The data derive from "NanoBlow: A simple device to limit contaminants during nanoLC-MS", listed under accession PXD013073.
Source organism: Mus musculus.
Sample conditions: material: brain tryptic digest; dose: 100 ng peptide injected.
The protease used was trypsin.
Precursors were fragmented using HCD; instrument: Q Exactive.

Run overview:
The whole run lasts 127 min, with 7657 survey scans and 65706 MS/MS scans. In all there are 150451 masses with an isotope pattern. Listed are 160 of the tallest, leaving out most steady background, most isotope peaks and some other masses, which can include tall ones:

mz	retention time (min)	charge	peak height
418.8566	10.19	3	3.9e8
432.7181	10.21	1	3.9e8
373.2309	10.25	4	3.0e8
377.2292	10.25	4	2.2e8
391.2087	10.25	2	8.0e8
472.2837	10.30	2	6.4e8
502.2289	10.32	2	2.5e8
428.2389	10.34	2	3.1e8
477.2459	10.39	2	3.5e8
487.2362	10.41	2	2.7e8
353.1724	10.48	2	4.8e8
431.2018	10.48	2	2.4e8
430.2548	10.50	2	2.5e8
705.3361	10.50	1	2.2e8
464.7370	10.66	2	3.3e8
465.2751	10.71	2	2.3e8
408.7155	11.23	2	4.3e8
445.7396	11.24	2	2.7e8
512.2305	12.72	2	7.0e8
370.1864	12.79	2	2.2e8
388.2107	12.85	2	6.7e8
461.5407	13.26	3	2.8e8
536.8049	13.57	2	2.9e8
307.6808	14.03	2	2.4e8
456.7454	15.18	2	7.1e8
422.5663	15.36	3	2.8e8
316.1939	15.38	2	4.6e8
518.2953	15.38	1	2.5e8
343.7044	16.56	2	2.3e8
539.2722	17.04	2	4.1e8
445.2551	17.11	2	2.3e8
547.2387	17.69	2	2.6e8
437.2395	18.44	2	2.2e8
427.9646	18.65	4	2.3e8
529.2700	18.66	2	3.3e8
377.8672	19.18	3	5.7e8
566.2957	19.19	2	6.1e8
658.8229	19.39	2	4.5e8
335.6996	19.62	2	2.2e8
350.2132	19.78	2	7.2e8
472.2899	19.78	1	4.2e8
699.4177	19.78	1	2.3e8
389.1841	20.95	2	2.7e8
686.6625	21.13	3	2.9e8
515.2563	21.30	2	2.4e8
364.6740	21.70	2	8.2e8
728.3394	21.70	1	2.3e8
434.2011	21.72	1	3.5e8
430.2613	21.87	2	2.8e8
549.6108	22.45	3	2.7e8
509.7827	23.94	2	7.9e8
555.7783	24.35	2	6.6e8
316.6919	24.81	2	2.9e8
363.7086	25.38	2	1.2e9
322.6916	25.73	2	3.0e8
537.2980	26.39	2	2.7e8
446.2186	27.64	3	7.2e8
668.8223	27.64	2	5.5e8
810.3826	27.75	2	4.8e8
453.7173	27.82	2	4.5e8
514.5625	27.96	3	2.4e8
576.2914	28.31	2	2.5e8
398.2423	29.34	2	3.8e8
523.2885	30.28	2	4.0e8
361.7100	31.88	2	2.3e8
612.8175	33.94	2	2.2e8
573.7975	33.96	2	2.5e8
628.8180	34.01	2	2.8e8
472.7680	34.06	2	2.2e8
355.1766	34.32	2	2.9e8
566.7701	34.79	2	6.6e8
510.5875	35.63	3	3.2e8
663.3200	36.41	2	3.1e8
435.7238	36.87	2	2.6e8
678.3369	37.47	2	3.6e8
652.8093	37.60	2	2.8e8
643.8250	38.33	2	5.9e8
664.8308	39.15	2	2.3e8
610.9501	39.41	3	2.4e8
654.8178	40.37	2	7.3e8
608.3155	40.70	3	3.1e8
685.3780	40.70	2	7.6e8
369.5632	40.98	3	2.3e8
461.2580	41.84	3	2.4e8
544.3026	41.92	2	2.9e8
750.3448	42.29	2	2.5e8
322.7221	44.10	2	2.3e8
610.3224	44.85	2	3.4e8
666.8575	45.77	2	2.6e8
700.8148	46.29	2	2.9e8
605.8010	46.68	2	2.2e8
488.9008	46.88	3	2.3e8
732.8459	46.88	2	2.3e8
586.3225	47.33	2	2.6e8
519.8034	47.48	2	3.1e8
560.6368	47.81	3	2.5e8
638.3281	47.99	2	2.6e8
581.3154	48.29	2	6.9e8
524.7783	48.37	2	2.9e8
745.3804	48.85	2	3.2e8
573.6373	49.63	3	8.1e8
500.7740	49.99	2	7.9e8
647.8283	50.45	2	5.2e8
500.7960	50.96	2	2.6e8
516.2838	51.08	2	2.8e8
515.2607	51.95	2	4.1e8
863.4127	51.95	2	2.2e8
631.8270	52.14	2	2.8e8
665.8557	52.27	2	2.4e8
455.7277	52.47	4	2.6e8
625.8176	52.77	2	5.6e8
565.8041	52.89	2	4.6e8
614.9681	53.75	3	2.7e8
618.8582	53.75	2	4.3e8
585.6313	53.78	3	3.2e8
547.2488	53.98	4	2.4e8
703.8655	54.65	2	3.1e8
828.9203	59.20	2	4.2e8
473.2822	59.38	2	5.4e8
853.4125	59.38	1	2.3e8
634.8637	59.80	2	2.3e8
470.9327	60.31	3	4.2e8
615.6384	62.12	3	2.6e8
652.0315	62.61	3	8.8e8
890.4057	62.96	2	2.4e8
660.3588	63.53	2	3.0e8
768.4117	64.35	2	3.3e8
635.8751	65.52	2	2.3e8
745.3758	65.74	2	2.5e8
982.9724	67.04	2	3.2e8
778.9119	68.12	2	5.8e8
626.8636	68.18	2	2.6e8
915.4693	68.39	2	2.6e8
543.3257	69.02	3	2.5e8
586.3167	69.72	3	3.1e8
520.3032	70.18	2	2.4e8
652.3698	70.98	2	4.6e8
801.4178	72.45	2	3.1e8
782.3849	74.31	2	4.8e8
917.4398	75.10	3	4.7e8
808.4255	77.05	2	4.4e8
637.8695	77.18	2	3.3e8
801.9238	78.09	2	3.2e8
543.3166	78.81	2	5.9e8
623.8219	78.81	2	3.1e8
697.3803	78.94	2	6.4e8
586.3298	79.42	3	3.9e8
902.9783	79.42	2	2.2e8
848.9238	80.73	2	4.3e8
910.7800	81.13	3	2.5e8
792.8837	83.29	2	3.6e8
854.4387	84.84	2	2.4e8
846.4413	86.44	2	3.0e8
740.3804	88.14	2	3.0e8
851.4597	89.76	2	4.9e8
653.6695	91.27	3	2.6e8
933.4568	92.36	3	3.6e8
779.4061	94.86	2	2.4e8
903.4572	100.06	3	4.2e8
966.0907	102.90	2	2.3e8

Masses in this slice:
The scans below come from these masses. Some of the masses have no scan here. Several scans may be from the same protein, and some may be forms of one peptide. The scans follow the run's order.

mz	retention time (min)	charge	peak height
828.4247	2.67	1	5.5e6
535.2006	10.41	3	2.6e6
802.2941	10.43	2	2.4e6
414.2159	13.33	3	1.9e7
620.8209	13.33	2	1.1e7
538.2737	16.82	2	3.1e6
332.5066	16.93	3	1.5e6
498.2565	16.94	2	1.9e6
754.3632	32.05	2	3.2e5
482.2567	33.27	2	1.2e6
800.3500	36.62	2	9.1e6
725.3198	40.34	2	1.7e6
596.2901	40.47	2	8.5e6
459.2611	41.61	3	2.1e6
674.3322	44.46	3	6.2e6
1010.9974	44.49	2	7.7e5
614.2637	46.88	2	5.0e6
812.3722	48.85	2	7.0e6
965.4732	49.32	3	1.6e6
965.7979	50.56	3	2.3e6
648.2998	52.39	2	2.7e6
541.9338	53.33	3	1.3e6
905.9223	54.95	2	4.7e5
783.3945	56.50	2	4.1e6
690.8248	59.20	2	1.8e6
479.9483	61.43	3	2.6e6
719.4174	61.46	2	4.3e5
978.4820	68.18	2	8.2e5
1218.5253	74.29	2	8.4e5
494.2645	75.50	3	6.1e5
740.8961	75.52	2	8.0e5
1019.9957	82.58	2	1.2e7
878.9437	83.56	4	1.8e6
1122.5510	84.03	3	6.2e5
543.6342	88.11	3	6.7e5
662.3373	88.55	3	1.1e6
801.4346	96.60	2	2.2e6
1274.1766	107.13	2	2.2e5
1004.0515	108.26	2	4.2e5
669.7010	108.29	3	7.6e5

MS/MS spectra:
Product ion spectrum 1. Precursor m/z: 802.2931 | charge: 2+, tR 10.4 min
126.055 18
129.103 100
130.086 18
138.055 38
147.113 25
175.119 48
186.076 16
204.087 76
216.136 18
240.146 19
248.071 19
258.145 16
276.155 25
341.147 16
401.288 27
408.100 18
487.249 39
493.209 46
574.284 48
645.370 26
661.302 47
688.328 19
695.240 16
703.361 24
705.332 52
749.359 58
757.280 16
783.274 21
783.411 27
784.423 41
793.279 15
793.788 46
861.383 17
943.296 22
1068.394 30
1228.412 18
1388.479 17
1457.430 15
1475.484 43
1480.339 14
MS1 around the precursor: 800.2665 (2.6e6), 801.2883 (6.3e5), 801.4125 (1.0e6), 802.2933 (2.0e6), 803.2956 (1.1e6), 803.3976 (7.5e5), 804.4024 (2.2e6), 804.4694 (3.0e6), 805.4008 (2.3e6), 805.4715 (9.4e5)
Suggested sequence: KSC[Carbamidomethyl]C[Carbamidomethyl]SC[Carbamidomethyl]C[Carbamidomethyl]PAGC[Carbamidomethyl]EK
Confidence in the match: 99%
Source protein: Metallothionein-3 (Mt3, P28184)
Marked peaks: 129.103 (y1-H2O), 130.086 (y1-NH3), 147.113 (y1), 216.136 (b2), 258.145 (y2-H2O), 276.155 (y2), 408.100 (int(SC[Carbamidomethyl]C[Carbamidomethyl])), 493.209 (y4), 661.302 (y6), 783.274 (b6), 793.279 (precursor-H2O++), 793.788 (precursor-NH3++), 943.296 (b7), 1068.394 (y9), 1228.412 (y10), 1388.479 (y11), 1475.484 (y12)

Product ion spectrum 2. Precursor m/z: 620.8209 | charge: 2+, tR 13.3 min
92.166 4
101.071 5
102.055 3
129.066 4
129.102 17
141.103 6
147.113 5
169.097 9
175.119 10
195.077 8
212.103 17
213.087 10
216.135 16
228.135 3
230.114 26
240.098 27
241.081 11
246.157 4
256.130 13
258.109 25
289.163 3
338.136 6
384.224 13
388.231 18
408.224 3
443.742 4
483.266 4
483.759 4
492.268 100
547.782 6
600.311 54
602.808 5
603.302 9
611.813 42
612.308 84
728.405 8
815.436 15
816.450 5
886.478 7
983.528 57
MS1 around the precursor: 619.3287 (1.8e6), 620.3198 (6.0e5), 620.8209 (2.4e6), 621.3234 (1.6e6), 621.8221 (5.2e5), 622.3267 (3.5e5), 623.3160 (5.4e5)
Suggested sequence: QEPASKPDVNR
Confidence in the match: 99%
Source protein: Proline-rich transmembrane protein 2 (Prrt2, E9PUL5)
Marked peaks: 101.071 (a1), 102.055 (immonium E), 141.103 (int(PA-CO)), 169.097 (int(PA)), 175.119 (y1), 213.087 (int(PD)), 216.135 (int(SK)), 230.114 (a2), 240.098 (b2-H2O), 241.081 (b2-NH3), 256.130 (int(PAS)), 258.109 (b2), 289.163 (y2), 338.136 (b3-NH3), 384.224 (int(PASK)), 388.231 (y3), 408.224 (y7++), 443.742 (y8++), 483.266 (y9-H2O++), 483.759 (y9-NH3++), 492.268 (y9++), 547.782 (y10-H2O++), 600.311 (y5), 611.813 (precursor-H2O++), 612.308 (precursor-NH3++), 728.405 (y6), 815.436 (y7), 886.478 (y8), 983.528 (y9)

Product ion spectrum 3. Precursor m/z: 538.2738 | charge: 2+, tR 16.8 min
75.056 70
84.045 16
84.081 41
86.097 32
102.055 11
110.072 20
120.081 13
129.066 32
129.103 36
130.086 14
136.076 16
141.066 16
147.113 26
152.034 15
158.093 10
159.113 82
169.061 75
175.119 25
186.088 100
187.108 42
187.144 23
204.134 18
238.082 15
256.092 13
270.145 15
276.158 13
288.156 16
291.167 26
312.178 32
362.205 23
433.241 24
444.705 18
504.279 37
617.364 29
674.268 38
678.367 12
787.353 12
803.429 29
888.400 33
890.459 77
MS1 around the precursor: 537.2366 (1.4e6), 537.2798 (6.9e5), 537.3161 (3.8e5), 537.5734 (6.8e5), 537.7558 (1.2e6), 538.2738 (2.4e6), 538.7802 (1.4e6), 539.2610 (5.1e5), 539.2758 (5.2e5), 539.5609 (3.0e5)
Suggested sequence: GQSGELAAASGK
Confidence in the match: 99%
Source protein: Talin-2 (Tln2, Q71LX4)
Marked peaks: 84.045 (immonium E-H2O), 84.081 (immonium K-NH3), 86.097 (immonium L/I), 102.055 (immonium E), 129.103 (y1-H2O), 130.086 (y1-NH3), 147.113 (y1), 158.093 (a2), 169.061 (b2-NH3), 186.088 (b2), 187.108 (y2-NH3), 204.134 (y2), 256.092 (b3-NH3), 291.167 (y3), 362.205 (y4), 433.241 (y5), 504.279 (y6), 617.364 (y7), 803.429 (y9), 890.459 (y10)

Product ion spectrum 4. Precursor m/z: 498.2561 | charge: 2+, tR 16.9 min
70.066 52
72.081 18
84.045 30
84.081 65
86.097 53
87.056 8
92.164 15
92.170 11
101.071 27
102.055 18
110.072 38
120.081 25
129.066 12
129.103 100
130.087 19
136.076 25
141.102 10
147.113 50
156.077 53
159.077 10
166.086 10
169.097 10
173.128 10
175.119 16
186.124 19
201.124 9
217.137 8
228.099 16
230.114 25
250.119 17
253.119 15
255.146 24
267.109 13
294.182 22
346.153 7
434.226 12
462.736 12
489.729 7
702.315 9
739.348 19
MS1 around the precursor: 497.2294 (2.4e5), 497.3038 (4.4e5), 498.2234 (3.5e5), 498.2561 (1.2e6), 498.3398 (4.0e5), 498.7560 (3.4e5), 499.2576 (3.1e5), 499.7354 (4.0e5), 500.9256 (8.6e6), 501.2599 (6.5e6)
Suggested sequence: AGKC[Carbamidomethyl]DAVFK
Confidence in the match: 99%
Source protein: Neuritin (Nrn1, Q8CFV4)
Marked peaks: 72.081 (immonium V), 84.081 (immonium K-NH3), 101.071 (a2), 120.081 (immonium F), 129.066 (b2), 129.103 (y1-H2O), 130.087 (y1-NH3), 147.113 (y1), 294.182 (y2), 346.153 (int(GKC[Carbamidomethyl])), 434.226 (y7++), 462.736 (y8++), 739.348 (y6)

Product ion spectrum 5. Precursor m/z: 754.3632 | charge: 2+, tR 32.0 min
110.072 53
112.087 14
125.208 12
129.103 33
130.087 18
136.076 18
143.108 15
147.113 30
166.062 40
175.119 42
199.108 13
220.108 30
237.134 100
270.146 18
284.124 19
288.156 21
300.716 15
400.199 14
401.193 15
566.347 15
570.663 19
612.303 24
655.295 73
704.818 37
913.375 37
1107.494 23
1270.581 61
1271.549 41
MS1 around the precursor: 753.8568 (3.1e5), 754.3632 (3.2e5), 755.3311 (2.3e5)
Suggested sequence: VHYQDQETSFPR at M+1
Confidence in the match: 65%
Source protein: Diacylglycerol kinase iota (Dgki, D3YWQ0), if the peptide is right
Marked peaks: 110.072 (immonium H), 112.087 (immonium R-NH3), 136.076 (immonium Y), 175.119 (y1), 237.134 (b2), 400.199 (b3), 1107.494 (y9), 1270.581 (y10)

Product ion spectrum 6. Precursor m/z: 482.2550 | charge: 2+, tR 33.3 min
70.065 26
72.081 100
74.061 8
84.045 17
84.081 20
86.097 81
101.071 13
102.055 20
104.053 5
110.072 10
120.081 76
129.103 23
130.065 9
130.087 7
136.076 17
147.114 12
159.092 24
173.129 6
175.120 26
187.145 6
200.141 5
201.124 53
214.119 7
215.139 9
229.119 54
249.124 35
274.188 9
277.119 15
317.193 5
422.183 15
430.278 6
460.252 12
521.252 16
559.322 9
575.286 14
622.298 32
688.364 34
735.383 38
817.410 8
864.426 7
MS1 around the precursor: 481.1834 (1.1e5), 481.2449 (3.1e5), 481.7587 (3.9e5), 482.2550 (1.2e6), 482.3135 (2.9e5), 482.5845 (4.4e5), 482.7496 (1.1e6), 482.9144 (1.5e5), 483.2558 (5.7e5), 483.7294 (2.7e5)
Suggested sequence: VEITVSC[Carbamidomethyl]R
Confidence in the match: 99%
Source protein: Copine-5 (Cpne5, Q8JZW4)
Marked peaks: 72.081 (immonium V), 74.061 (immonium T), 84.045 (immonium E-H2O), 86.097 (immonium L/I), 102.055 (immonium E), 175.120 (y1), 187.145 (int(IT-CO)), 201.124 (a2), 215.139 (int(IT)), 229.119 (b2), 422.183 (y3), 521.252 (y4), 622.298 (y5), 735.383 (y6), 864.426 (y7)

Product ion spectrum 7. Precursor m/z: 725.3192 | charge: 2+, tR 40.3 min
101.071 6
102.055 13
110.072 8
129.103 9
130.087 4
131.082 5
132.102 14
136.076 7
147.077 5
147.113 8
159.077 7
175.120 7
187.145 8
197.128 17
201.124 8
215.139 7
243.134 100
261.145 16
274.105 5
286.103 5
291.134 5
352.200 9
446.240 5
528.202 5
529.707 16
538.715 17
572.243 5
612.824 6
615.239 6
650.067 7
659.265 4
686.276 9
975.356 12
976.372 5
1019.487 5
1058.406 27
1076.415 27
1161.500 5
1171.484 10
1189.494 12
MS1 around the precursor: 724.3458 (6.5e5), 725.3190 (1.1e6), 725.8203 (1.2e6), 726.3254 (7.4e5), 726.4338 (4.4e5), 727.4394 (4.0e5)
Suggested sequence: SSESHSASSDTIEL
Confidence in the match: 99%
Source protein: Proline-rich transmembrane protein 3 (Prrt3, Q6PE13)
Marked peaks: 102.055 (immonium E), 110.072 (immonium H), 131.082 (int(SA-CO)), 132.102 (y1), 147.077 (a2), 159.077 (int(SA)), 187.145 (int(TI-CO)), 197.128 (int(TI-H2O)), 215.139 (int(TI)), 243.134 (y2-H2O), 261.145 (y2), 286.103 (b3-H2O), 528.202 (b5), 529.707 (b11-H2O++), 538.715 (b11++), 615.239 (b6), 686.276 (b7), 1058.406 (b11-H2O), 1076.415 (b11), 1161.500 (a12), 1171.484 (b12-H2O), 1189.494 (b12)

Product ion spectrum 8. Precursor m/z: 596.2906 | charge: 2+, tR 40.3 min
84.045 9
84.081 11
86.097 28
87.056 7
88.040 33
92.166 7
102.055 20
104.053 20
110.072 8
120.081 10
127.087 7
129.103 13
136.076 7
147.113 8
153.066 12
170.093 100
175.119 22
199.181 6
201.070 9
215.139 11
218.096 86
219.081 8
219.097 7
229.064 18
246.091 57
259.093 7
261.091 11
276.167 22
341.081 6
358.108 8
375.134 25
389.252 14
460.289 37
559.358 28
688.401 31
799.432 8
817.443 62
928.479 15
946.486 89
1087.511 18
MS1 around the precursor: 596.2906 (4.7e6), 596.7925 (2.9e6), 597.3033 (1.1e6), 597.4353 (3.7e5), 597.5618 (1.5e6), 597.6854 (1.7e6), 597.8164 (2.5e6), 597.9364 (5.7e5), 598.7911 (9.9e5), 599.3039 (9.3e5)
Suggested sequence: NMEEEVAITR
Confidence in the match: 99%
Source protein: 2-oxoglutarate dehydrogenase complex component E1 (Ogdh, Q60597)
Marked peaks: 84.045 (immonium E-H2O), 86.097 (immonium L/I), 87.056 (a1), 102.055 (immonium E), 104.053 (immonium M), 175.119 (y1), 215.139 (int(IT)), 218.096 (a2), 229.064 (b2-NH3), 246.091 (b2), 259.093 (int(EE)), 261.091 (int(ME)), 276.167 (y2), 358.108 (b3-NH3), 375.134 (b3), 389.252 (y3), 460.289 (y4), 559.358 (y5), 688.401 (y6), 799.432 (y7-H2O), 817.443 (y7), 928.479 (y8-H2O), 946.486 (y8)

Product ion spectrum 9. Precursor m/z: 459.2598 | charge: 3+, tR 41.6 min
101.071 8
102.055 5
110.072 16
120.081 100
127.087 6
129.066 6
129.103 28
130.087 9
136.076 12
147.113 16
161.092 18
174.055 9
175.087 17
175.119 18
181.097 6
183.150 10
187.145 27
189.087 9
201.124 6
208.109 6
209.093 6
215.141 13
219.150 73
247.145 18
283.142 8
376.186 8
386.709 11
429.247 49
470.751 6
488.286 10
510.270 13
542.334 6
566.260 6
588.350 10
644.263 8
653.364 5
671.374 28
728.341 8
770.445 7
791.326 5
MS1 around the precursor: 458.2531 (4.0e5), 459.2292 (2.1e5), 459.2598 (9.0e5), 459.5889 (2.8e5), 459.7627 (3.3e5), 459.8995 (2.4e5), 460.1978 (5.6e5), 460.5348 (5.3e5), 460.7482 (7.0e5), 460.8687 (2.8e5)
Suggested sequence: QPPLGGSGLLHGSR
Confidence in the match: 60%
Source protein: LysM and putative peptidoglycan-binding domain-containing protein 1 (Lysmd1, Q9D0E3), if the peptide is right
Marked peaks: 101.071 (a1), 110.072 (immonium H), 175.119 (y1), 208.109 (b2-H2O), 209.093 (b2-NH3), 470.751 (y10++)

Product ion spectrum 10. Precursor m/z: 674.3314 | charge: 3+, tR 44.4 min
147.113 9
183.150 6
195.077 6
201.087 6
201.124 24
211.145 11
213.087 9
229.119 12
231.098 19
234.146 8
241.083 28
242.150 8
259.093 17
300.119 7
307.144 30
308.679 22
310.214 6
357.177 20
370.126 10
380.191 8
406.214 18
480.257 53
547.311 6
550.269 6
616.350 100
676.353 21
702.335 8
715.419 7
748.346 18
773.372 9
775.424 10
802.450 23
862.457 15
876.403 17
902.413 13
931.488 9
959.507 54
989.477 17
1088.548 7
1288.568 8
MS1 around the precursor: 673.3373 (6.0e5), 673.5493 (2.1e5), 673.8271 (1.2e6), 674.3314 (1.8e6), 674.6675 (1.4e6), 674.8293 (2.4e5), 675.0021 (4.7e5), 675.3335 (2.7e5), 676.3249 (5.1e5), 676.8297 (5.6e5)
Suggested sequence: LKEDSEAESTESVPLVC[Carbamidomethyl]K
Confidence in the match: 99%
Source protein: Metabotropic glycine receptor (Gpr158, Q8C419)
Marked peaks: 147.113 (y1), 307.144 (y2), 308.679 (y5++), 310.214 (int(VPL)), 406.214 (y3), 616.350 (y5), 702.335 (b6), 715.419 (y6), 773.372 (b7), 802.450 (y7), 902.413 (b8), 931.488 (y8), 1288.568 (b12-H2O)
Apparently also in the isolation window: EEEPSVEEALSK/2 at m/z 673.82, with 234.146 (y2), 259.093 (b2), 547.311 (y5), 676.353 (y6), 775.424 (y7), 862.457 (y8), 959.507 (y9), 1088.548 (y10)

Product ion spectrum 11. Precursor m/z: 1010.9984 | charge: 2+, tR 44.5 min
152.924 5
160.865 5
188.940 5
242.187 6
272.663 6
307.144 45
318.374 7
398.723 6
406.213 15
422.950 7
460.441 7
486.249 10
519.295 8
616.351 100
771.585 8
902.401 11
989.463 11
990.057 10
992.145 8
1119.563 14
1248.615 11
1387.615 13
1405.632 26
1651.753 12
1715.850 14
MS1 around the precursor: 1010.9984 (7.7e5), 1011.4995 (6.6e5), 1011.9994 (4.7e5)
The same neutral mass as scan 10, at another charge and at about the same time. Recurring here: scan 10's b8, y2, y3 and y5.
Suggested sequence: LKEDSEAESTESVPLVC[Carbamidomethyl]K
Confidence in the match: 90%
Source protein: Metabotropic glycine receptor (Gpr158, Q8C419)
Marked peaks: 242.187 (b2), 307.144 (y2), 406.213 (y3), 486.249 (b4), 519.295 (y4), 616.351 (y5), 902.401 (b8), 1119.563 (y10), 1248.615 (y11), 1387.615 (b13-H2O), 1405.632 (b13)

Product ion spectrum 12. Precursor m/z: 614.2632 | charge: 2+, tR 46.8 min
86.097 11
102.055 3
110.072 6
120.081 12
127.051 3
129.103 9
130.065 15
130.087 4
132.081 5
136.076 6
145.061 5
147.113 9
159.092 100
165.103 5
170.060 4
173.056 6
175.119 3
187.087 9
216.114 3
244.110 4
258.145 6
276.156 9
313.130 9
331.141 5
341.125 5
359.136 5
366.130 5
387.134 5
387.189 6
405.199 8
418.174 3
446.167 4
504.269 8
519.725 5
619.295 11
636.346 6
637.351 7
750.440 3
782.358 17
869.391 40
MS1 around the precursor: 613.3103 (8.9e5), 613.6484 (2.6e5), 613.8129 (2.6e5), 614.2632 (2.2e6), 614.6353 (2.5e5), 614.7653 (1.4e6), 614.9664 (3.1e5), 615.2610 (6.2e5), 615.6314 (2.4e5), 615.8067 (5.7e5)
Suggested sequence: N[Deamidated]GWSYDVEEK
Confidence in the match: 98%
Source protein: NADH dehydrogenase [ubiquinone] iron-sulfur protein 4, mitochondrial (Ndufs4, Q9CXZ1)
Marked peaks: 102.055 (immonium E), 129.103 (y1-H2O), 130.087 (y1-NH3), 136.076 (immonium Y), 145.061 (a2), 147.113 (y1), 159.092 (immonium W), 173.056 (b2), 216.114 (int(GW-CO)), 244.110 (int(GW)), 258.145 (y2-H2O), 276.156 (y2), 331.141 (a3), 341.125 (b3-H2O), 359.136 (b3), 366.130 (int(SYD)), 387.189 (y3-H2O), 405.199 (y3), 418.174 (a4), 446.167 (b4), 504.269 (y4), 519.725 (y8-NH3++), 619.295 (y5), 782.358 (y6), 869.391 (y7)

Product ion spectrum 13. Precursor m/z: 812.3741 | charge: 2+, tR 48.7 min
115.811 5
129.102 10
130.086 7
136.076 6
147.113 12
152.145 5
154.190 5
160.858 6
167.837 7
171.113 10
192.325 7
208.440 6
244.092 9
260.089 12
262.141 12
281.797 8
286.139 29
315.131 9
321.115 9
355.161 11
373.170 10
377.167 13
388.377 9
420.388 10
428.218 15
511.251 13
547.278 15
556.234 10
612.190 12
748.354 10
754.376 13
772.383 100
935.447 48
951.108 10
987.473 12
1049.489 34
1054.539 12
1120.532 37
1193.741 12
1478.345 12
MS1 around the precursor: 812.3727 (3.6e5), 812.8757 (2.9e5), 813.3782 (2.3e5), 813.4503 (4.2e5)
Suggested sequence: LGDSMANYPQGLDDK
Confidence in the match: 99%
Source protein: Neuritin (Nrn1, Q8CFV4)
Marked peaks: 129.102 (y1-H2O), 130.086 (y1-NH3), 136.076 (immonium Y), 147.113 (y1), 171.113 (b2), 260.089 (int(GDS)), 262.141 (y2), 286.139 (b3), 355.161 (b4-H2O), 373.170 (b4), 377.167 (y3), 511.251 (int(PQGLD)), 547.278 (y5), 754.376 (y7-H2O), 772.383 (y7), 935.447 (y8), 1049.489 (y9), 1120.532 (y10)

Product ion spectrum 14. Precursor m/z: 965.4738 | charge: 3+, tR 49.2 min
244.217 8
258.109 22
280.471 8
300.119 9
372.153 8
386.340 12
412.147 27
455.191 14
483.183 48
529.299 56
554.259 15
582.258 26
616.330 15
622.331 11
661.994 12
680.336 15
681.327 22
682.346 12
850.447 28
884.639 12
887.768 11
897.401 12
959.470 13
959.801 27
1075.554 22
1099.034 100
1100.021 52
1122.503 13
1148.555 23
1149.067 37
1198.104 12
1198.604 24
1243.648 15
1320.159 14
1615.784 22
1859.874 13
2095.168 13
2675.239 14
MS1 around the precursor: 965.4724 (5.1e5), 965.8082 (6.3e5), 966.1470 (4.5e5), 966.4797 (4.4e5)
Suggested sequence: QENGAVVPLQAGDGEEGPAPQPHSPPSTK
Confidence in the match: 90%
Source protein: Proline-rich transmembrane protein 2 (Prrt2, E9PUL5)
Marked peaks: 258.109 (b2), 372.153 (b3), 412.147 (b4-NH3), 483.183 (b5-NH3), 529.299 (y5), 582.258 (b6-NH3), 616.330 (y6), 622.331 (y12++), 680.336 (b7-H2O), 681.327 (b7-NH3), 850.447 (y8), 959.470 (precursor-H2O+++), 959.801 (precursor-NH3+++), 1075.554 (y10), 1099.034 (y22++), 1148.555 (y23++), 1198.104 (y24++), 1198.604 (y24++ 13C), 1243.648 (y12), 1615.784 (y16)

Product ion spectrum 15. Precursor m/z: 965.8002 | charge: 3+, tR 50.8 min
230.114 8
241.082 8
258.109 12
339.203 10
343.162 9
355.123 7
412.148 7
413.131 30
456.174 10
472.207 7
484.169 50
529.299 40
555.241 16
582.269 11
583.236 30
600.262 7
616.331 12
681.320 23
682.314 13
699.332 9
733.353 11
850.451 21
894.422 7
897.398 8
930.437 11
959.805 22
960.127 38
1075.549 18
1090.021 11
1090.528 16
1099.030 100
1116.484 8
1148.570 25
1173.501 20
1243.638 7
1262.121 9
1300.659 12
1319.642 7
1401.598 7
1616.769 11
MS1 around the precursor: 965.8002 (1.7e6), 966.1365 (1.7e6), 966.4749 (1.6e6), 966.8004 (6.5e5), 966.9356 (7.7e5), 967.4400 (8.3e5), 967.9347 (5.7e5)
Compared with scan 14, the neutral mass is about 0.98 Da heavier. Shared peaks include that scan's b2, y5, y6, y8, y10, y12, y22++ and y23++.
Suggested sequence: QEN[Deamidated]GAVVPLQAGDGEEGPAPQPHSPPSTK
Confidence in the match: 85%
Source protein: Proline-rich transmembrane protein 2 (Prrt2, E9PUL5)
Marked peaks: 230.114 (a2), 241.082 (b2-NH3), 258.109 (b2), 339.203 (int(PLQ)), 343.162 (int(N[Deamidated]GAV)), 355.123 (b3-H2O), 412.148 (b4-H2O), 413.131 (b4-NH3), 484.169 (b5-NH3), 529.299 (y5), 583.236 (b6-NH3), 600.262 (b6), 616.331 (y6), 681.320 (b7-H2O), 682.314 (b7-NH3), 699.332 (b7), 850.451 (y8), 894.422 (y18++), 959.805 (precursor-H2O+++), 960.127 (precursor-NH3+++), 1075.549 (y10), 1090.021 (y22-H2O++), 1090.528 (y22-NH3++), 1099.030 (y22++), 1148.570 (y23++), 1243.638 (y12), 1262.121 (y26++), 1300.659 (y13), 1319.642 (y27++)

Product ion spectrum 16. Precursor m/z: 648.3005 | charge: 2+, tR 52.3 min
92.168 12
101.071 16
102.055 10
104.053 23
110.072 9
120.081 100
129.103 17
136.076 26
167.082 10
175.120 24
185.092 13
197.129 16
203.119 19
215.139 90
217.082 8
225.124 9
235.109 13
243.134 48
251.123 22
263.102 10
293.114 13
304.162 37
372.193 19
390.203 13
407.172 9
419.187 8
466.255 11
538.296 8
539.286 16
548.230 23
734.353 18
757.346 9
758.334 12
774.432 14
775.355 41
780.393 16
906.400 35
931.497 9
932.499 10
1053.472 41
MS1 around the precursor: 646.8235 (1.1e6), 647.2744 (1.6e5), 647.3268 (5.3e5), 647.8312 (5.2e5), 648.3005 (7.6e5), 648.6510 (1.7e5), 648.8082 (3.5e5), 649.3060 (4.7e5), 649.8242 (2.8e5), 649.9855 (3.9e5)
Suggested sequence: EIFMQVEDER
Confidence in the match: 99%
Source protein: Myosin-10 (Myh10, Q61879)
Marked peaks: 101.071 (immonium Q), 102.055 (a1), 104.053 (immonium M), 120.081 (immonium F), 175.120 (y1), 215.139 (a2), 225.124 (b2-H2O), 243.134 (b2), 304.162 (y2), 372.193 (b3-H2O), 390.203 (b3), 407.172 (int(FMQ)), 419.187 (y3), 548.230 (y4), 757.346 (y6-H2O), 758.334 (y6-NH3), 775.355 (y6), 906.400 (y7), 1053.472 (y8)

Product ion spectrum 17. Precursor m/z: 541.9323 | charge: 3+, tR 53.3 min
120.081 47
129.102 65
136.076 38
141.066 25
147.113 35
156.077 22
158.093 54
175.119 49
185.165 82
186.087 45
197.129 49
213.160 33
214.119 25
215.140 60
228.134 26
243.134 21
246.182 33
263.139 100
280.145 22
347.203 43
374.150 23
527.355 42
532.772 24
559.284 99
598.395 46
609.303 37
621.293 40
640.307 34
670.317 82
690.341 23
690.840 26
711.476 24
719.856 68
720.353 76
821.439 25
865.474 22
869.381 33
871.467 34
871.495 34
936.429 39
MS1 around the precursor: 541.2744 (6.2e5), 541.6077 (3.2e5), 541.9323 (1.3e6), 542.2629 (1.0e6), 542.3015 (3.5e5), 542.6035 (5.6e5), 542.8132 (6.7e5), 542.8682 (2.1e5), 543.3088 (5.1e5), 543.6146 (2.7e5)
Suggested sequence: NAVTQEFGPVPDTAR with a sodium ion in place of a proton (+21.982 Da) (unlocalised)
Confidence in the match: 40%
Source protein: Aconitate hydratase, mitochondrial (Aco2, Q99KI0), if the peptide is right
Marked peaks: 120.081 (immonium F), 158.093 (a2), 175.119 (y1), 186.087 (b2), 280.145 (y5++), 347.203 (y3), 559.284 (y5), 670.317 (y12++), 719.856 (y13++), 720.353 (y13++ 13C), 869.381 (b8)

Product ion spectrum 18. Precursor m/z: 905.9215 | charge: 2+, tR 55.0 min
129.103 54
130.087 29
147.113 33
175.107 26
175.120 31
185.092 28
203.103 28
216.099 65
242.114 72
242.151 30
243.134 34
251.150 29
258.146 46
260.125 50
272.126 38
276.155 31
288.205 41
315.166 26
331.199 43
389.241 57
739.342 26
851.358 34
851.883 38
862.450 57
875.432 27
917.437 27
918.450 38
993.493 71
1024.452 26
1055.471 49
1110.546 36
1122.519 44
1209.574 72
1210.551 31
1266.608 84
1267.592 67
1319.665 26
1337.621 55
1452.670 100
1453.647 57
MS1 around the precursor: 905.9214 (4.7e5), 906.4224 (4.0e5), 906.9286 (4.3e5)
Suggested sequence: TTGVDAGSEMGSTDILEK
Confidence in the match: 99%
Source protein: PH and SEC7 domain-containing protein 3 (Psd3, Q2PFD7)
Marked peaks: 129.103 (y1-H2O), 130.087 (y1-NH3), 147.113 (y1), 175.107 (a2), 185.092 (b2-H2O), 203.103 (b2), 216.099 (int(AGS)), 242.114 (b3-H2O), 243.134 (int(LE)), 258.146 (y2-H2O), 260.125 (b3), 272.126 (int(GVD)), 276.155 (y2), 389.241 (y3), 862.450 (y8), 993.493 (y9), 1122.519 (y10), 1209.574 (y11), 1266.608 (y12), 1337.621 (y13), 1452.670 (y14)

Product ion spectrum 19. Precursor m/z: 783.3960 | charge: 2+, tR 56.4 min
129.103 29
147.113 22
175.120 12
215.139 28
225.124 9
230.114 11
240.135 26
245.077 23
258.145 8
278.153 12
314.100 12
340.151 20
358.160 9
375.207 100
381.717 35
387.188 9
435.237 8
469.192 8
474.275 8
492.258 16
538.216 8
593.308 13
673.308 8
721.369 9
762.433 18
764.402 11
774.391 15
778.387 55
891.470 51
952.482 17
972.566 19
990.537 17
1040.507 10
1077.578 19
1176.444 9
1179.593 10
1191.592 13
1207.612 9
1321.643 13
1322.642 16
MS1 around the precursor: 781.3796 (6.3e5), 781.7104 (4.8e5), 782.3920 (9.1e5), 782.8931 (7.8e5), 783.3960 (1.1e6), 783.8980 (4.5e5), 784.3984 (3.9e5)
Suggested sequence: EKENLSYDLVPMK
Confidence in the match: 99%
Source protein: Heat shock protein 105 kDa (Hsph1, Q61699)
Marked peaks: 129.103 (y1-H2O), 147.113 (y1), 240.135 (b2-H2O), 258.145 (b2), 278.153 (y2), 375.207 (y3), 387.188 (b3), 474.275 (y4), 774.391 (precursor-H2O++), 952.482 (y8), 1191.592 (b10)

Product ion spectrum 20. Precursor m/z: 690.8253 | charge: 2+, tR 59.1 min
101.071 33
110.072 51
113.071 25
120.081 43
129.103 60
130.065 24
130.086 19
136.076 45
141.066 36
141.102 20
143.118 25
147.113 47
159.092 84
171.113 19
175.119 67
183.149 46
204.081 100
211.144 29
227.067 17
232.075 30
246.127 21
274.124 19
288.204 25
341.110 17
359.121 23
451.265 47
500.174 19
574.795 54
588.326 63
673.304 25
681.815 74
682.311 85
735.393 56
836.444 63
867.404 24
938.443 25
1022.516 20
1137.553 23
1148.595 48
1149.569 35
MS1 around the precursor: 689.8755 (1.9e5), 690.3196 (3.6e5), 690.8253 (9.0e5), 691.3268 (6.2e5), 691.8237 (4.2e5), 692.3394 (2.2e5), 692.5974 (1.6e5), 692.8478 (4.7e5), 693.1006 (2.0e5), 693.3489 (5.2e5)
Suggested sequence: QDDWTFHYLR
Confidence in the match: 99%
Source protein: NADH dehydrogenase [ubiquinone] 1 alpha subcomplex subunit 10, mitochondrial (Ndufa10, Q99LC3)
Marked peaks: 101.071 (a1), 110.072 (immonium H), 120.081 (immonium F), 136.076 (immonium Y), 159.092 (immonium W), 175.119 (y1), 227.067 (b2-NH3), 288.204 (y2), 341.110 (b3-H2O), 359.121 (b3), 451.265 (y3), 588.326 (y4), 681.815 (precursor-H2O++), 682.311 (precursor-NH3++), 735.393 (y5), 836.444 (y6), 1022.516 (y7), 1137.553 (y8)

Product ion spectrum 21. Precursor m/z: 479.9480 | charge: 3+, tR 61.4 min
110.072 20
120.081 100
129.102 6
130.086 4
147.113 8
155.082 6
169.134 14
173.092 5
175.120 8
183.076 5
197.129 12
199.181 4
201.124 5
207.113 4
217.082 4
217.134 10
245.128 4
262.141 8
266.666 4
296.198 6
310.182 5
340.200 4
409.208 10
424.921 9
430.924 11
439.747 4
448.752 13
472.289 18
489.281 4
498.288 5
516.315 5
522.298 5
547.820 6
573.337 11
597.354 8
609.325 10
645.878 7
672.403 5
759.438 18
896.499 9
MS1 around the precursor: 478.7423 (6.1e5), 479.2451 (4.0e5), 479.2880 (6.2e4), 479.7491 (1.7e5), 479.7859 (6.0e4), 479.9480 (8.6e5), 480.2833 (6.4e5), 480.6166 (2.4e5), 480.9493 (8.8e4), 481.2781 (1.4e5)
Suggested sequence: FPVVVHSVTPSLR
Confidence in the match: 99%
Source protein: Phosphatidylinositol 4-kinase alpha (Pi4ka, E9Q3L2)
Marked peaks: 110.072 (immonium H), 120.081 (immonium F), 169.134 (int(PV-CO)), 175.120 (y1), 197.129 (int(PV)), 201.124 (int(VT)), 217.134 (a2), 245.128 (b2), 296.198 (int(PVV)), 340.200 (b6++), 430.924 (y12+++), 439.747 (y8-H2O++), 448.752 (y8++), 472.289 (y4), 489.281 (y9-H2O++), 498.288 (y9++), 547.820 (y10++), 573.337 (y5), 597.354 (y11++), 645.878 (y12++), 672.403 (y6), 759.438 (y7), 896.499 (y8)

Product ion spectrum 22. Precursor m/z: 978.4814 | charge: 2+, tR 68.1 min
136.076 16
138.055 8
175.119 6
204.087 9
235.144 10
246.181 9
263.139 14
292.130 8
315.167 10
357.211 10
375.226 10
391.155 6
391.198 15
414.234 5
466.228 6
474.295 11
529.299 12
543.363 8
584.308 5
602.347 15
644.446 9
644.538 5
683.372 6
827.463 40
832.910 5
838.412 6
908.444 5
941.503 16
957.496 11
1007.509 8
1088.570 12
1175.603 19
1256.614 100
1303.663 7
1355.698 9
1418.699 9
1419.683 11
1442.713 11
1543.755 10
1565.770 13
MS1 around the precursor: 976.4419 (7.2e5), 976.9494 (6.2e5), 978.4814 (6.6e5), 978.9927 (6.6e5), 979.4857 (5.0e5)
Suggested sequence: VYQFDQSFNPQGAVEVK
Confidence in the match: 99%
Source protein: Leucine-rich repeat-containing protein 7 (Lrrc7, Q80TE7)
Marked peaks: 136.076 (immonium Y), 235.144 (a2), 246.181 (y2), 263.139 (b2), 292.130 (int(YQ)), 357.211 (y3-H2O), 375.226 (y3), 391.198 (b3), 414.234 (y8++), 474.295 (y4), 602.347 (y6), 827.463 (y8), 838.412 (y15-H2O++), 941.503 (y9), 1088.570 (y10), 1175.603 (y11), 1303.663 (y12), 1418.699 (y13), 1565.770 (y14)

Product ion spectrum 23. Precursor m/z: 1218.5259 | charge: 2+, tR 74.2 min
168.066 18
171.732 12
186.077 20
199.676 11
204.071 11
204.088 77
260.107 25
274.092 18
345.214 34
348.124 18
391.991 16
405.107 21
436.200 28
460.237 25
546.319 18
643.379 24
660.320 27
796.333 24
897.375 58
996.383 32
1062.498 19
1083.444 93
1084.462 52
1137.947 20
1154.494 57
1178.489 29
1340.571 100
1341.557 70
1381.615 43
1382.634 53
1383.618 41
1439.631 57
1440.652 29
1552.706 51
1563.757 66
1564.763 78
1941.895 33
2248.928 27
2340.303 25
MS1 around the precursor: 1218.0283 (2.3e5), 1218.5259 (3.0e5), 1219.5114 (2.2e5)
Suggested sequence: MSEM[Oxidation]C[Carbamidomethyl]EVLVYDSWEAEDPTK at M+1
Confidence in the match: 90%
Source protein: NADH dehydrogenase [ubiquinone] 1 alpha subcomplex subunit 10, mitochondrial (Ndufa10, Q99LC3)
Marked peaks: 345.214 (y3), 348.124 (b3), 460.237 (y4), 660.320 (y6), 996.383 (b8), 1340.571 (y11), 1439.631 (y12), 1552.706 (y13)

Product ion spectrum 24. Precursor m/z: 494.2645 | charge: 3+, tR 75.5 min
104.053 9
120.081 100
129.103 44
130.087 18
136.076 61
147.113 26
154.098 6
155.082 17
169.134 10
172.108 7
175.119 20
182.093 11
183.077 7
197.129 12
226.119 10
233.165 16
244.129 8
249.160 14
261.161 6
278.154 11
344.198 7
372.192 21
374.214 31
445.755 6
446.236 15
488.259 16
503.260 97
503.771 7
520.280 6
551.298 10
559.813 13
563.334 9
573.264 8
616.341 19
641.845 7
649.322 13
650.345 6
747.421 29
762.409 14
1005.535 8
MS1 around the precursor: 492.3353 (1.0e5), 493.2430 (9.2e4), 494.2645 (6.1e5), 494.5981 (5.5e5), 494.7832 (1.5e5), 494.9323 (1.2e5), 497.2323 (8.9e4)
Suggested sequence: QAYIDKLEELMK
Confidence in the match: 99%
Source protein: Heat shock protein 105 kDa (Hsph1, Q61699)
Marked peaks: 104.053 (immonium M), 129.103 (y1-H2O), 130.087 (y1-NH3), 136.076 (immonium Y), 147.113 (y1), 172.108 (a2), 182.093 (b2-H2O), 183.077 (b2-NH3), 244.129 (int(DK)), 278.154 (y2), 374.214 (y3-NH3), 445.755 (y7++), 488.259 (precursor-H2O+++), 520.280 (y4), 551.298 (y9-NH3++), 559.813 (y9++), 573.264 (b5-H2O), 649.322 (y5), 762.409 (y6), 1005.535 (y8)

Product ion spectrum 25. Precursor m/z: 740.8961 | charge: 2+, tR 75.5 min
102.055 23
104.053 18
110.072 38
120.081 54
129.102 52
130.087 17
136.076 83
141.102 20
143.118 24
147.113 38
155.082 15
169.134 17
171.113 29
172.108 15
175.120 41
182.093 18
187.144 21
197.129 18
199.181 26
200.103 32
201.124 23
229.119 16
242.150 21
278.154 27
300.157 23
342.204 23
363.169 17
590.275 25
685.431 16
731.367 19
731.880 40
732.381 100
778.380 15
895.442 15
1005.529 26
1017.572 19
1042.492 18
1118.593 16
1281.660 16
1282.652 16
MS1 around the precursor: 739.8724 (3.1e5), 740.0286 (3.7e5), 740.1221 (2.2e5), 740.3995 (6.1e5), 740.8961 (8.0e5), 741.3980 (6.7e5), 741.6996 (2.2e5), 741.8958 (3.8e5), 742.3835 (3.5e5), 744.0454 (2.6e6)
Same neutral mass as scan 24, at another charge and at about the same time. The peaks in common include scan 24's y1, y2 and y8.
Suggested sequence: QAYIDKLEELMK
Confidence in the match: 90%
Source protein: Heat shock protein 105 kDa (Hsph1, Q61699)
Marked peaks: 102.055 (immonium E), 104.053 (immonium M), 129.102 (y1-H2O), 130.087 (y1-NH3), 136.076 (immonium Y), 147.113 (y1), 172.108 (a2), 182.093 (b2-H2O), 200.103 (b2), 201.124 (int(ID-CO)), 229.119 (int(ID)), 278.154 (y2), 363.169 (b3), 731.880 (precursor-H2O++), 732.381 (precursor-NH3++), 1005.529 (y8), 1281.660 (y10), 1282.652 (y10 13C)

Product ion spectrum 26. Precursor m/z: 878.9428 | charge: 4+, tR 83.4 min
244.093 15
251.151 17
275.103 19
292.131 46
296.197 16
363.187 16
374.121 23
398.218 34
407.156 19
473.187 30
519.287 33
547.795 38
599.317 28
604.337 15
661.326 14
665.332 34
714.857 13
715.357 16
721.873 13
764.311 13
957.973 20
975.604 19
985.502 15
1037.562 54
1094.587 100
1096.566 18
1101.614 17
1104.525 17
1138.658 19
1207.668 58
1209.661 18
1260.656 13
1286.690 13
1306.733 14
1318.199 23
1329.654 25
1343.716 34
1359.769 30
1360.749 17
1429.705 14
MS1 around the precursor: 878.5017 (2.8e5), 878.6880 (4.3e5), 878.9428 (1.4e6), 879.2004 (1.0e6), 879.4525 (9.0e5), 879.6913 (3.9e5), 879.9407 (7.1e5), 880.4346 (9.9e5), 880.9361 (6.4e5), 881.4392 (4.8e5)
Suggested sequence: YQDEEVLPPEHISPQVTNEVLGPELVHVSEK at M+1
Confidence in the match: 55%
Other candidates: YQDEEVLPPEHISPQVTN[Deamidated]EVLGPELVHVSEK [15%]; YQDEEVLPPEHISPQ[Deamidated]VTNEVLGPELVHVSEK [10%]
Source protein: Disks large homolog 1 (Dlg1, Q811D0), if the peptide is right
Marked peaks (best match): 244.093 (int(QD)), 251.151 (int(HI)), 275.103 (b2-NH3), 292.131 (b2), 363.187 (y3), 374.121 (int(DEE)), 407.156 (b3), 473.187 (int(DEEV)), 519.287 (y9++), 547.795 (y10++), 599.317 (y5), 604.337 (y11++), 661.326 (int(PPEHIS)), 764.311 (b6), 1037.562 (y9), 1094.587 (y10), 1207.668 (y11), 1260.656 (y23-H2O++), 1306.733 (y12), 1318.199 (y24++)

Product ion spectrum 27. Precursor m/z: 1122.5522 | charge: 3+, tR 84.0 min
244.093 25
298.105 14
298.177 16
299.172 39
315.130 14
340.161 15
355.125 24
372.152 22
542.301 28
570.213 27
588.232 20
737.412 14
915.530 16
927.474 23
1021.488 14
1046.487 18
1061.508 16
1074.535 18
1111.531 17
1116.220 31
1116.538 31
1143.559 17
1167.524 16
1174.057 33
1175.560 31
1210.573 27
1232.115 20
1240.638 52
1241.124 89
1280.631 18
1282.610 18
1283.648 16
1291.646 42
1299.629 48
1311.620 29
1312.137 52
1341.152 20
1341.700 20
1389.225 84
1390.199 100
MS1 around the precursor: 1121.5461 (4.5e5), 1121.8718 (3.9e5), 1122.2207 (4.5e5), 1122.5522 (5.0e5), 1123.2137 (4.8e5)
Suggested sequence: QDAGSEPVTPASLAALQ[Deamidated]SDVQPVGHDYVEEVR
Confidence in the match: 30%
Other candidates: QDAGSEPVTPASLAALQSDVQ[Deamidated]PVGHDYVEEVR [30%]; QDAGSEPVTPASLAALQSDVQPVGHDYVEEVR at M+1 [25%]
Source protein: Zinc finger RNA-binding protein (Zfr, O88532)
Marked peaks (best match): 244.093 (b2), 298.105 (b3-NH3), 298.177 (int(PVT)), 315.130 (b3), 355.125 (b4-NH3), 372.152 (b4), 570.213 (b6-H2O), 588.232 (b6), 1021.488 (y18++), 1046.487 (y8), 1116.538 (precursor-H2O+++), 1232.115 (y23-H2O++), 1241.124 (y23++), 1282.610 (y11-NH3), 1291.646 (y24++), 1299.629 (y11), 1341.152 (y25++)

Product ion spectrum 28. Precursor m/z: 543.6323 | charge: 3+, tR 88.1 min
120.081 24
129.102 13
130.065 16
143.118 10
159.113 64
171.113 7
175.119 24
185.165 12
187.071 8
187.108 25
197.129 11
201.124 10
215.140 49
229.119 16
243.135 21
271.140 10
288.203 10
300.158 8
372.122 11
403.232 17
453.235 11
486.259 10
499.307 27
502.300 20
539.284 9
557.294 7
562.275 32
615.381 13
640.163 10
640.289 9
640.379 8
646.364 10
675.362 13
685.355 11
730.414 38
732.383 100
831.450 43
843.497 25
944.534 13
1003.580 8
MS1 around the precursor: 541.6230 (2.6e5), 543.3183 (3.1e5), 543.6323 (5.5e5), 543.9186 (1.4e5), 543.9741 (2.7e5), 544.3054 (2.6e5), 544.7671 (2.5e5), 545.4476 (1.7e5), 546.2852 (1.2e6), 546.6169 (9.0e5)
Suggested sequence: SVLDAAQIVGLNC[Carbamidomethyl]LR
Confidence in the match: 99%
Source protein: Heat shock protein 105 kDa (Hsph1, Q61699)
Marked peaks: 143.118 (int(GL-CO)), 159.113 (a2), 171.113 (int(GL)), 175.119 (y1), 187.071 (int(DA)), 187.108 (b2), 201.124 (int(LD-CO)), 229.119 (int(LD)), 271.140 (int(AAQ)), 288.203 (y2), 300.158 (int(LDA)), 486.259 (b5), 539.284 (b6-H2O), 557.294 (b6), 562.275 (y4), 675.362 (y5), 685.355 (b7), 732.383 (y6), 831.450 (y7), 944.534 (y8)

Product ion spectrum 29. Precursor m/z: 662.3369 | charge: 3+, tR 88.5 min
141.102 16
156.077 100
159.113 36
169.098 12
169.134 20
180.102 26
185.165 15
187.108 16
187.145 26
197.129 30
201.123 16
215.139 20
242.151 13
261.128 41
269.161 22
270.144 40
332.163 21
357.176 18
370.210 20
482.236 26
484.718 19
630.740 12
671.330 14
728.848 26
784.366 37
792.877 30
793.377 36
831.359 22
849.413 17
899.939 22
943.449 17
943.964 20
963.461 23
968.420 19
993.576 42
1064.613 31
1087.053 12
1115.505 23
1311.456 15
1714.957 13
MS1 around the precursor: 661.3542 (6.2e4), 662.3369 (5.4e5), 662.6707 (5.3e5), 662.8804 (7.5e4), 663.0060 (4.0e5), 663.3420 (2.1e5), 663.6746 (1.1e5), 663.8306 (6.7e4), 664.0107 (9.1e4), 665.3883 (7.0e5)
Suggested sequence: VSTLQDLLFHSDC[Carbamidomethyl]VTLH
Confidence in the match: 99%
Source protein: C-terminal-binding protein 1 (Ctbp1, O88712)
Marked peaks: 156.077 (y1), 159.113 (a2), 169.098 (b2-H2O), 187.108 (b2), 187.145 (int(TL-CO)), 197.129 (int(TL-H2O)), 201.123 (int(VT)), 215.139 (int(TL)), 242.151 (int(LQ)), 269.161 (y2), 270.144 (b3-H2O), 357.176 (int(LQD)), 370.210 (y3), 484.718 (y8++), 671.330 (y11++), 728.848 (y12++), 784.366 (y13-NH3++), 792.877 (y13++), 793.377 (y13++ 13C), 831.359 (y7), 849.413 (y14++), 899.939 (y15++), 943.449 (y16++), 968.420 (y8), 1115.505 (y9)

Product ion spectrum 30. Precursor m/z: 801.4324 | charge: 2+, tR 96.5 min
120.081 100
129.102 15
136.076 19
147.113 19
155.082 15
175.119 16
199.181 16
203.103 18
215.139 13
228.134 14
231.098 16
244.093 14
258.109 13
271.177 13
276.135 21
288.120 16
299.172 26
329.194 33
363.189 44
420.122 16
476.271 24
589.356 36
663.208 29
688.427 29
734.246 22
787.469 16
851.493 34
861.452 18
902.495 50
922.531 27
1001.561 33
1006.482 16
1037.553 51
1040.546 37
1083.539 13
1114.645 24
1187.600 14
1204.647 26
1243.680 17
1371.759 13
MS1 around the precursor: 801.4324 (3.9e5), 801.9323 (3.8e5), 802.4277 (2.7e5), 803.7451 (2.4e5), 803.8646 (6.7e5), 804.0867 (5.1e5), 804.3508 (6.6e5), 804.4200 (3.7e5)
Suggested sequence: VAGAVTELIQAAEAMK
Confidence in the match: 90%
Source protein: Talin-2 (Tln2, Q71LX4)
Marked peaks: 129.102 (y1-H2O), 147.113 (y1), 228.134 (b3), 271.177 (a4), 299.172 (b4), 861.452 (y8), 1187.600 (y11-NH3)

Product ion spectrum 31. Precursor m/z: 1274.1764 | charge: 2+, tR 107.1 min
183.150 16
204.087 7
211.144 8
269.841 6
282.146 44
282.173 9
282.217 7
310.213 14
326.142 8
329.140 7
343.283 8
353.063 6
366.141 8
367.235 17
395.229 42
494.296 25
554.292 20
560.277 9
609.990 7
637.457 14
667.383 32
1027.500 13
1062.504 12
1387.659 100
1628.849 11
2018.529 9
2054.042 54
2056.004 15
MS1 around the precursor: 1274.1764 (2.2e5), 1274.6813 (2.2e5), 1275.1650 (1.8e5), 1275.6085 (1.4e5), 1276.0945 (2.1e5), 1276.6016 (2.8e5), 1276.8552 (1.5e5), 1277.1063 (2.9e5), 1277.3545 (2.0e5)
Suggested sequence: [Acetyl]-AAPLVPLSQQIPGGNPLYESYYK
Confidence in the match: 90%
Source protein: Epidermal growth factor receptor substrate 15-like 1 (Eps15l1, Q60902)
Marked peaks: 183.150 (int(PL-CO)), 211.144 (int(PL)), 282.146 (b3), 310.213 (int(PLV)), 367.235 (a4), 395.229 (b4), 494.296 (b5), 554.292 (int(PLSQQ)), 560.277 (y4), 667.383 (int(PLSQQI)), 1027.500 (y18++), 1062.504 (y8), 1387.659 (y12), 2054.042 (y18)

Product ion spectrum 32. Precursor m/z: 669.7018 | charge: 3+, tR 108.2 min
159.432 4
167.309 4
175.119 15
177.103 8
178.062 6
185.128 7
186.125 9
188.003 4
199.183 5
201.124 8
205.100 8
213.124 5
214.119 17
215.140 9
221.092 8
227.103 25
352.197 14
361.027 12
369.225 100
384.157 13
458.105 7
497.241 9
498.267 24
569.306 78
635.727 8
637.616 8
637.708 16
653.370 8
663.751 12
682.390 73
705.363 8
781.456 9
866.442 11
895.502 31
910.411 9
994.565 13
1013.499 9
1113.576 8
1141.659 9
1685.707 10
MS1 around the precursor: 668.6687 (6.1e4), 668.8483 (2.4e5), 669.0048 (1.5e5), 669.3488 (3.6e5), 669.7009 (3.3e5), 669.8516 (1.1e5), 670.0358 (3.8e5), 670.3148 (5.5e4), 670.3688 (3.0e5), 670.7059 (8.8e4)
Suggested sequence: YGYLLANAFVNVLAEPPR
Confidence in the match: 99%
Source protein: Neuronal cell adhesion molecule (Nrcam, Q810U4)
Marked peaks: 175.119 (y1), 185.128 (int(LA)), 186.125 (int(VN-CO)), 214.119 (int(VN)), 221.092 (b2), 227.103 (int(EP)), 352.197 (y3-NH3), 369.225 (y3), 384.157 (b3), 497.241 (b4), 498.267 (y4), 569.306 (y5), 682.390 (y6), 781.456 (y7), 866.442 (b8), 895.502 (y8), 994.565 (y9)

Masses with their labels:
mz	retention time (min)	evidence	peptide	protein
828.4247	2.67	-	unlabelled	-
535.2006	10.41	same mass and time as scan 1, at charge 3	KSC[Carbamidomethyl]C[Carbamidomethyl]SC[Carbamidomethyl]C[Carbamidomethyl]PAGC[Carbamidomethyl]EK	Mt3
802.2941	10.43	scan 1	KSC[Carbamidomethyl]C[Carbamidomethyl]SC[Carbamidomethyl]C[Carbamidomethyl]PAGC[Carbamidomethyl]EK	Mt3
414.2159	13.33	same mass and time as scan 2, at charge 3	QEPASKPDVNR	Prrt2
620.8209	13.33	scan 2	QEPASKPDVNR	Prrt2
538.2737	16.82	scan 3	GQSGELAAASGK	Tln2
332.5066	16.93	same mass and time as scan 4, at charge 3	AGKC[Carbamidomethyl]DAVFK	Nrn1
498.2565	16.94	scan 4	AGKC[Carbamidomethyl]DAVFK	Nrn1
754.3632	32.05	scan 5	VHYQDQETSFPR at M+1 (uncertain)	Dgki, if the peptide is right
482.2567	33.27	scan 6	VEITVSC[Carbamidomethyl]R	Cpne5
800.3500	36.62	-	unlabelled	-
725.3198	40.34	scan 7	SSESHSASSDTIEL	Prrt3
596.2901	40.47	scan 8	NMEEEVAITR	Ogdh
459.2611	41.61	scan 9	QPPLGGSGLLHGSR (uncertain)	Lysmd1, if the peptide is right
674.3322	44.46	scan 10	LKEDSEAESTESVPLVC[Carbamidomethyl]K	Gpr158
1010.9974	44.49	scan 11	LKEDSEAESTESVPLVC[Carbamidomethyl]K	Gpr158
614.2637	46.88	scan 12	N[Deamidated]GWSYDVEEK	Ndufs4
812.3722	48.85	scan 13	LGDSMANYPQGLDDK	Nrn1
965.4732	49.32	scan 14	QENGAVVPLQAGDGEEGPAPQPHSPPSTK	Prrt2
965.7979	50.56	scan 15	QEN[Deamidated]GAVVPLQAGDGEEGPAPQPHSPPSTK	Prrt2
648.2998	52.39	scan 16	EIFMQVEDER	Myh10
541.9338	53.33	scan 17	NAVTQEFGPVPDTAR + a sodium ion in place of a proton (+21.982 Da) (site open) (only a guess)	Aco2, if the peptide is right
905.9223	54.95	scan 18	TTGVDAGSEMGSTDILEK	Psd3
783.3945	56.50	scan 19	EKENLSYDLVPMK	Hsph1
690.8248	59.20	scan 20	QDDWTFHYLR	Ndufa10
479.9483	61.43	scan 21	FPVVVHSVTPSLR	Pi4ka
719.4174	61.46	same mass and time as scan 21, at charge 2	FPVVVHSVTPSLR	Pi4ka
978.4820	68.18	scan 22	VYQFDQSFNPQGAVEVK	Lrrc7
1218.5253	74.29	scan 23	MSEM[Oxidation]C[Carbamidomethyl]EVLVYDSWEAEDPTK at M+1	Ndufa10
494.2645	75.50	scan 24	QAYIDKLEELMK	Hsph1
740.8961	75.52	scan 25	QAYIDKLEELMK	Hsph1
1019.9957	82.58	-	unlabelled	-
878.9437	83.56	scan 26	YQDEEVLPPEHISPQVTNEVLGPELVHVSEK at M+1 (uncertain)	Dlg1, if the peptide is right
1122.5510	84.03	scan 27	QDAGSEPVTPASLAALQ[Deamidated]SDVQPVGHDYVEEVR (modification uncertain)	Zfr
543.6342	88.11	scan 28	SVLDAAQIVGLNC[Carbamidomethyl]LR	Hsph1
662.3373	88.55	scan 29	VSTLQDLLFHSDC[Carbamidomethyl]VTLH	Ctbp1
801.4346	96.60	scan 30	VAGAVTELIQAAEAMK	Tln2
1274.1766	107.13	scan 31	[Acetyl]-AAPLVPLSQQIPGGNPLYESYYK	Eps15l1
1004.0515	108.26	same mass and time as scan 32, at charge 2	YGYLLANAFVNVLAEPPR	Nrcam
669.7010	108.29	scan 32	YGYLLANAFVNVLAEPPR	Nrcam

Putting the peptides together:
- Scans 2, 14 and 15: 2 peptides of Proline-rich transmembrane protein 2 (Prrt2, E9PUL5). These scans cover residues 108-118 and 185-213 of its 346 residues.
- Scans 3 and 30: 2 peptides of Talin-2 (Tln2, Q71LX4). These scans cover residues 1265-1276 and 2188-2203 of its 2375 residues.
- Scans 4 and 13: 2 peptides of Neuritin (Nrn1, Q8CFV4). These scans cover residues 28-36 and 45-59 of its 142 residues.
- Scans 19, 24, 25 and 28: 3 peptides of Heat shock protein 105 kDa (Hsph1, Q61699). These scans cover residues 83-95, 155-169 and 687-698 of its 858 residues.
- Scans 20 and 23: 2 peptides of NADH dehydrogenase [ubiquinone] 1 alpha subcomplex subunit 10, mitochondrial (Ndufa10, Q99LC3). These scans cover residues 249-268 and 286-295 of its 355 residues.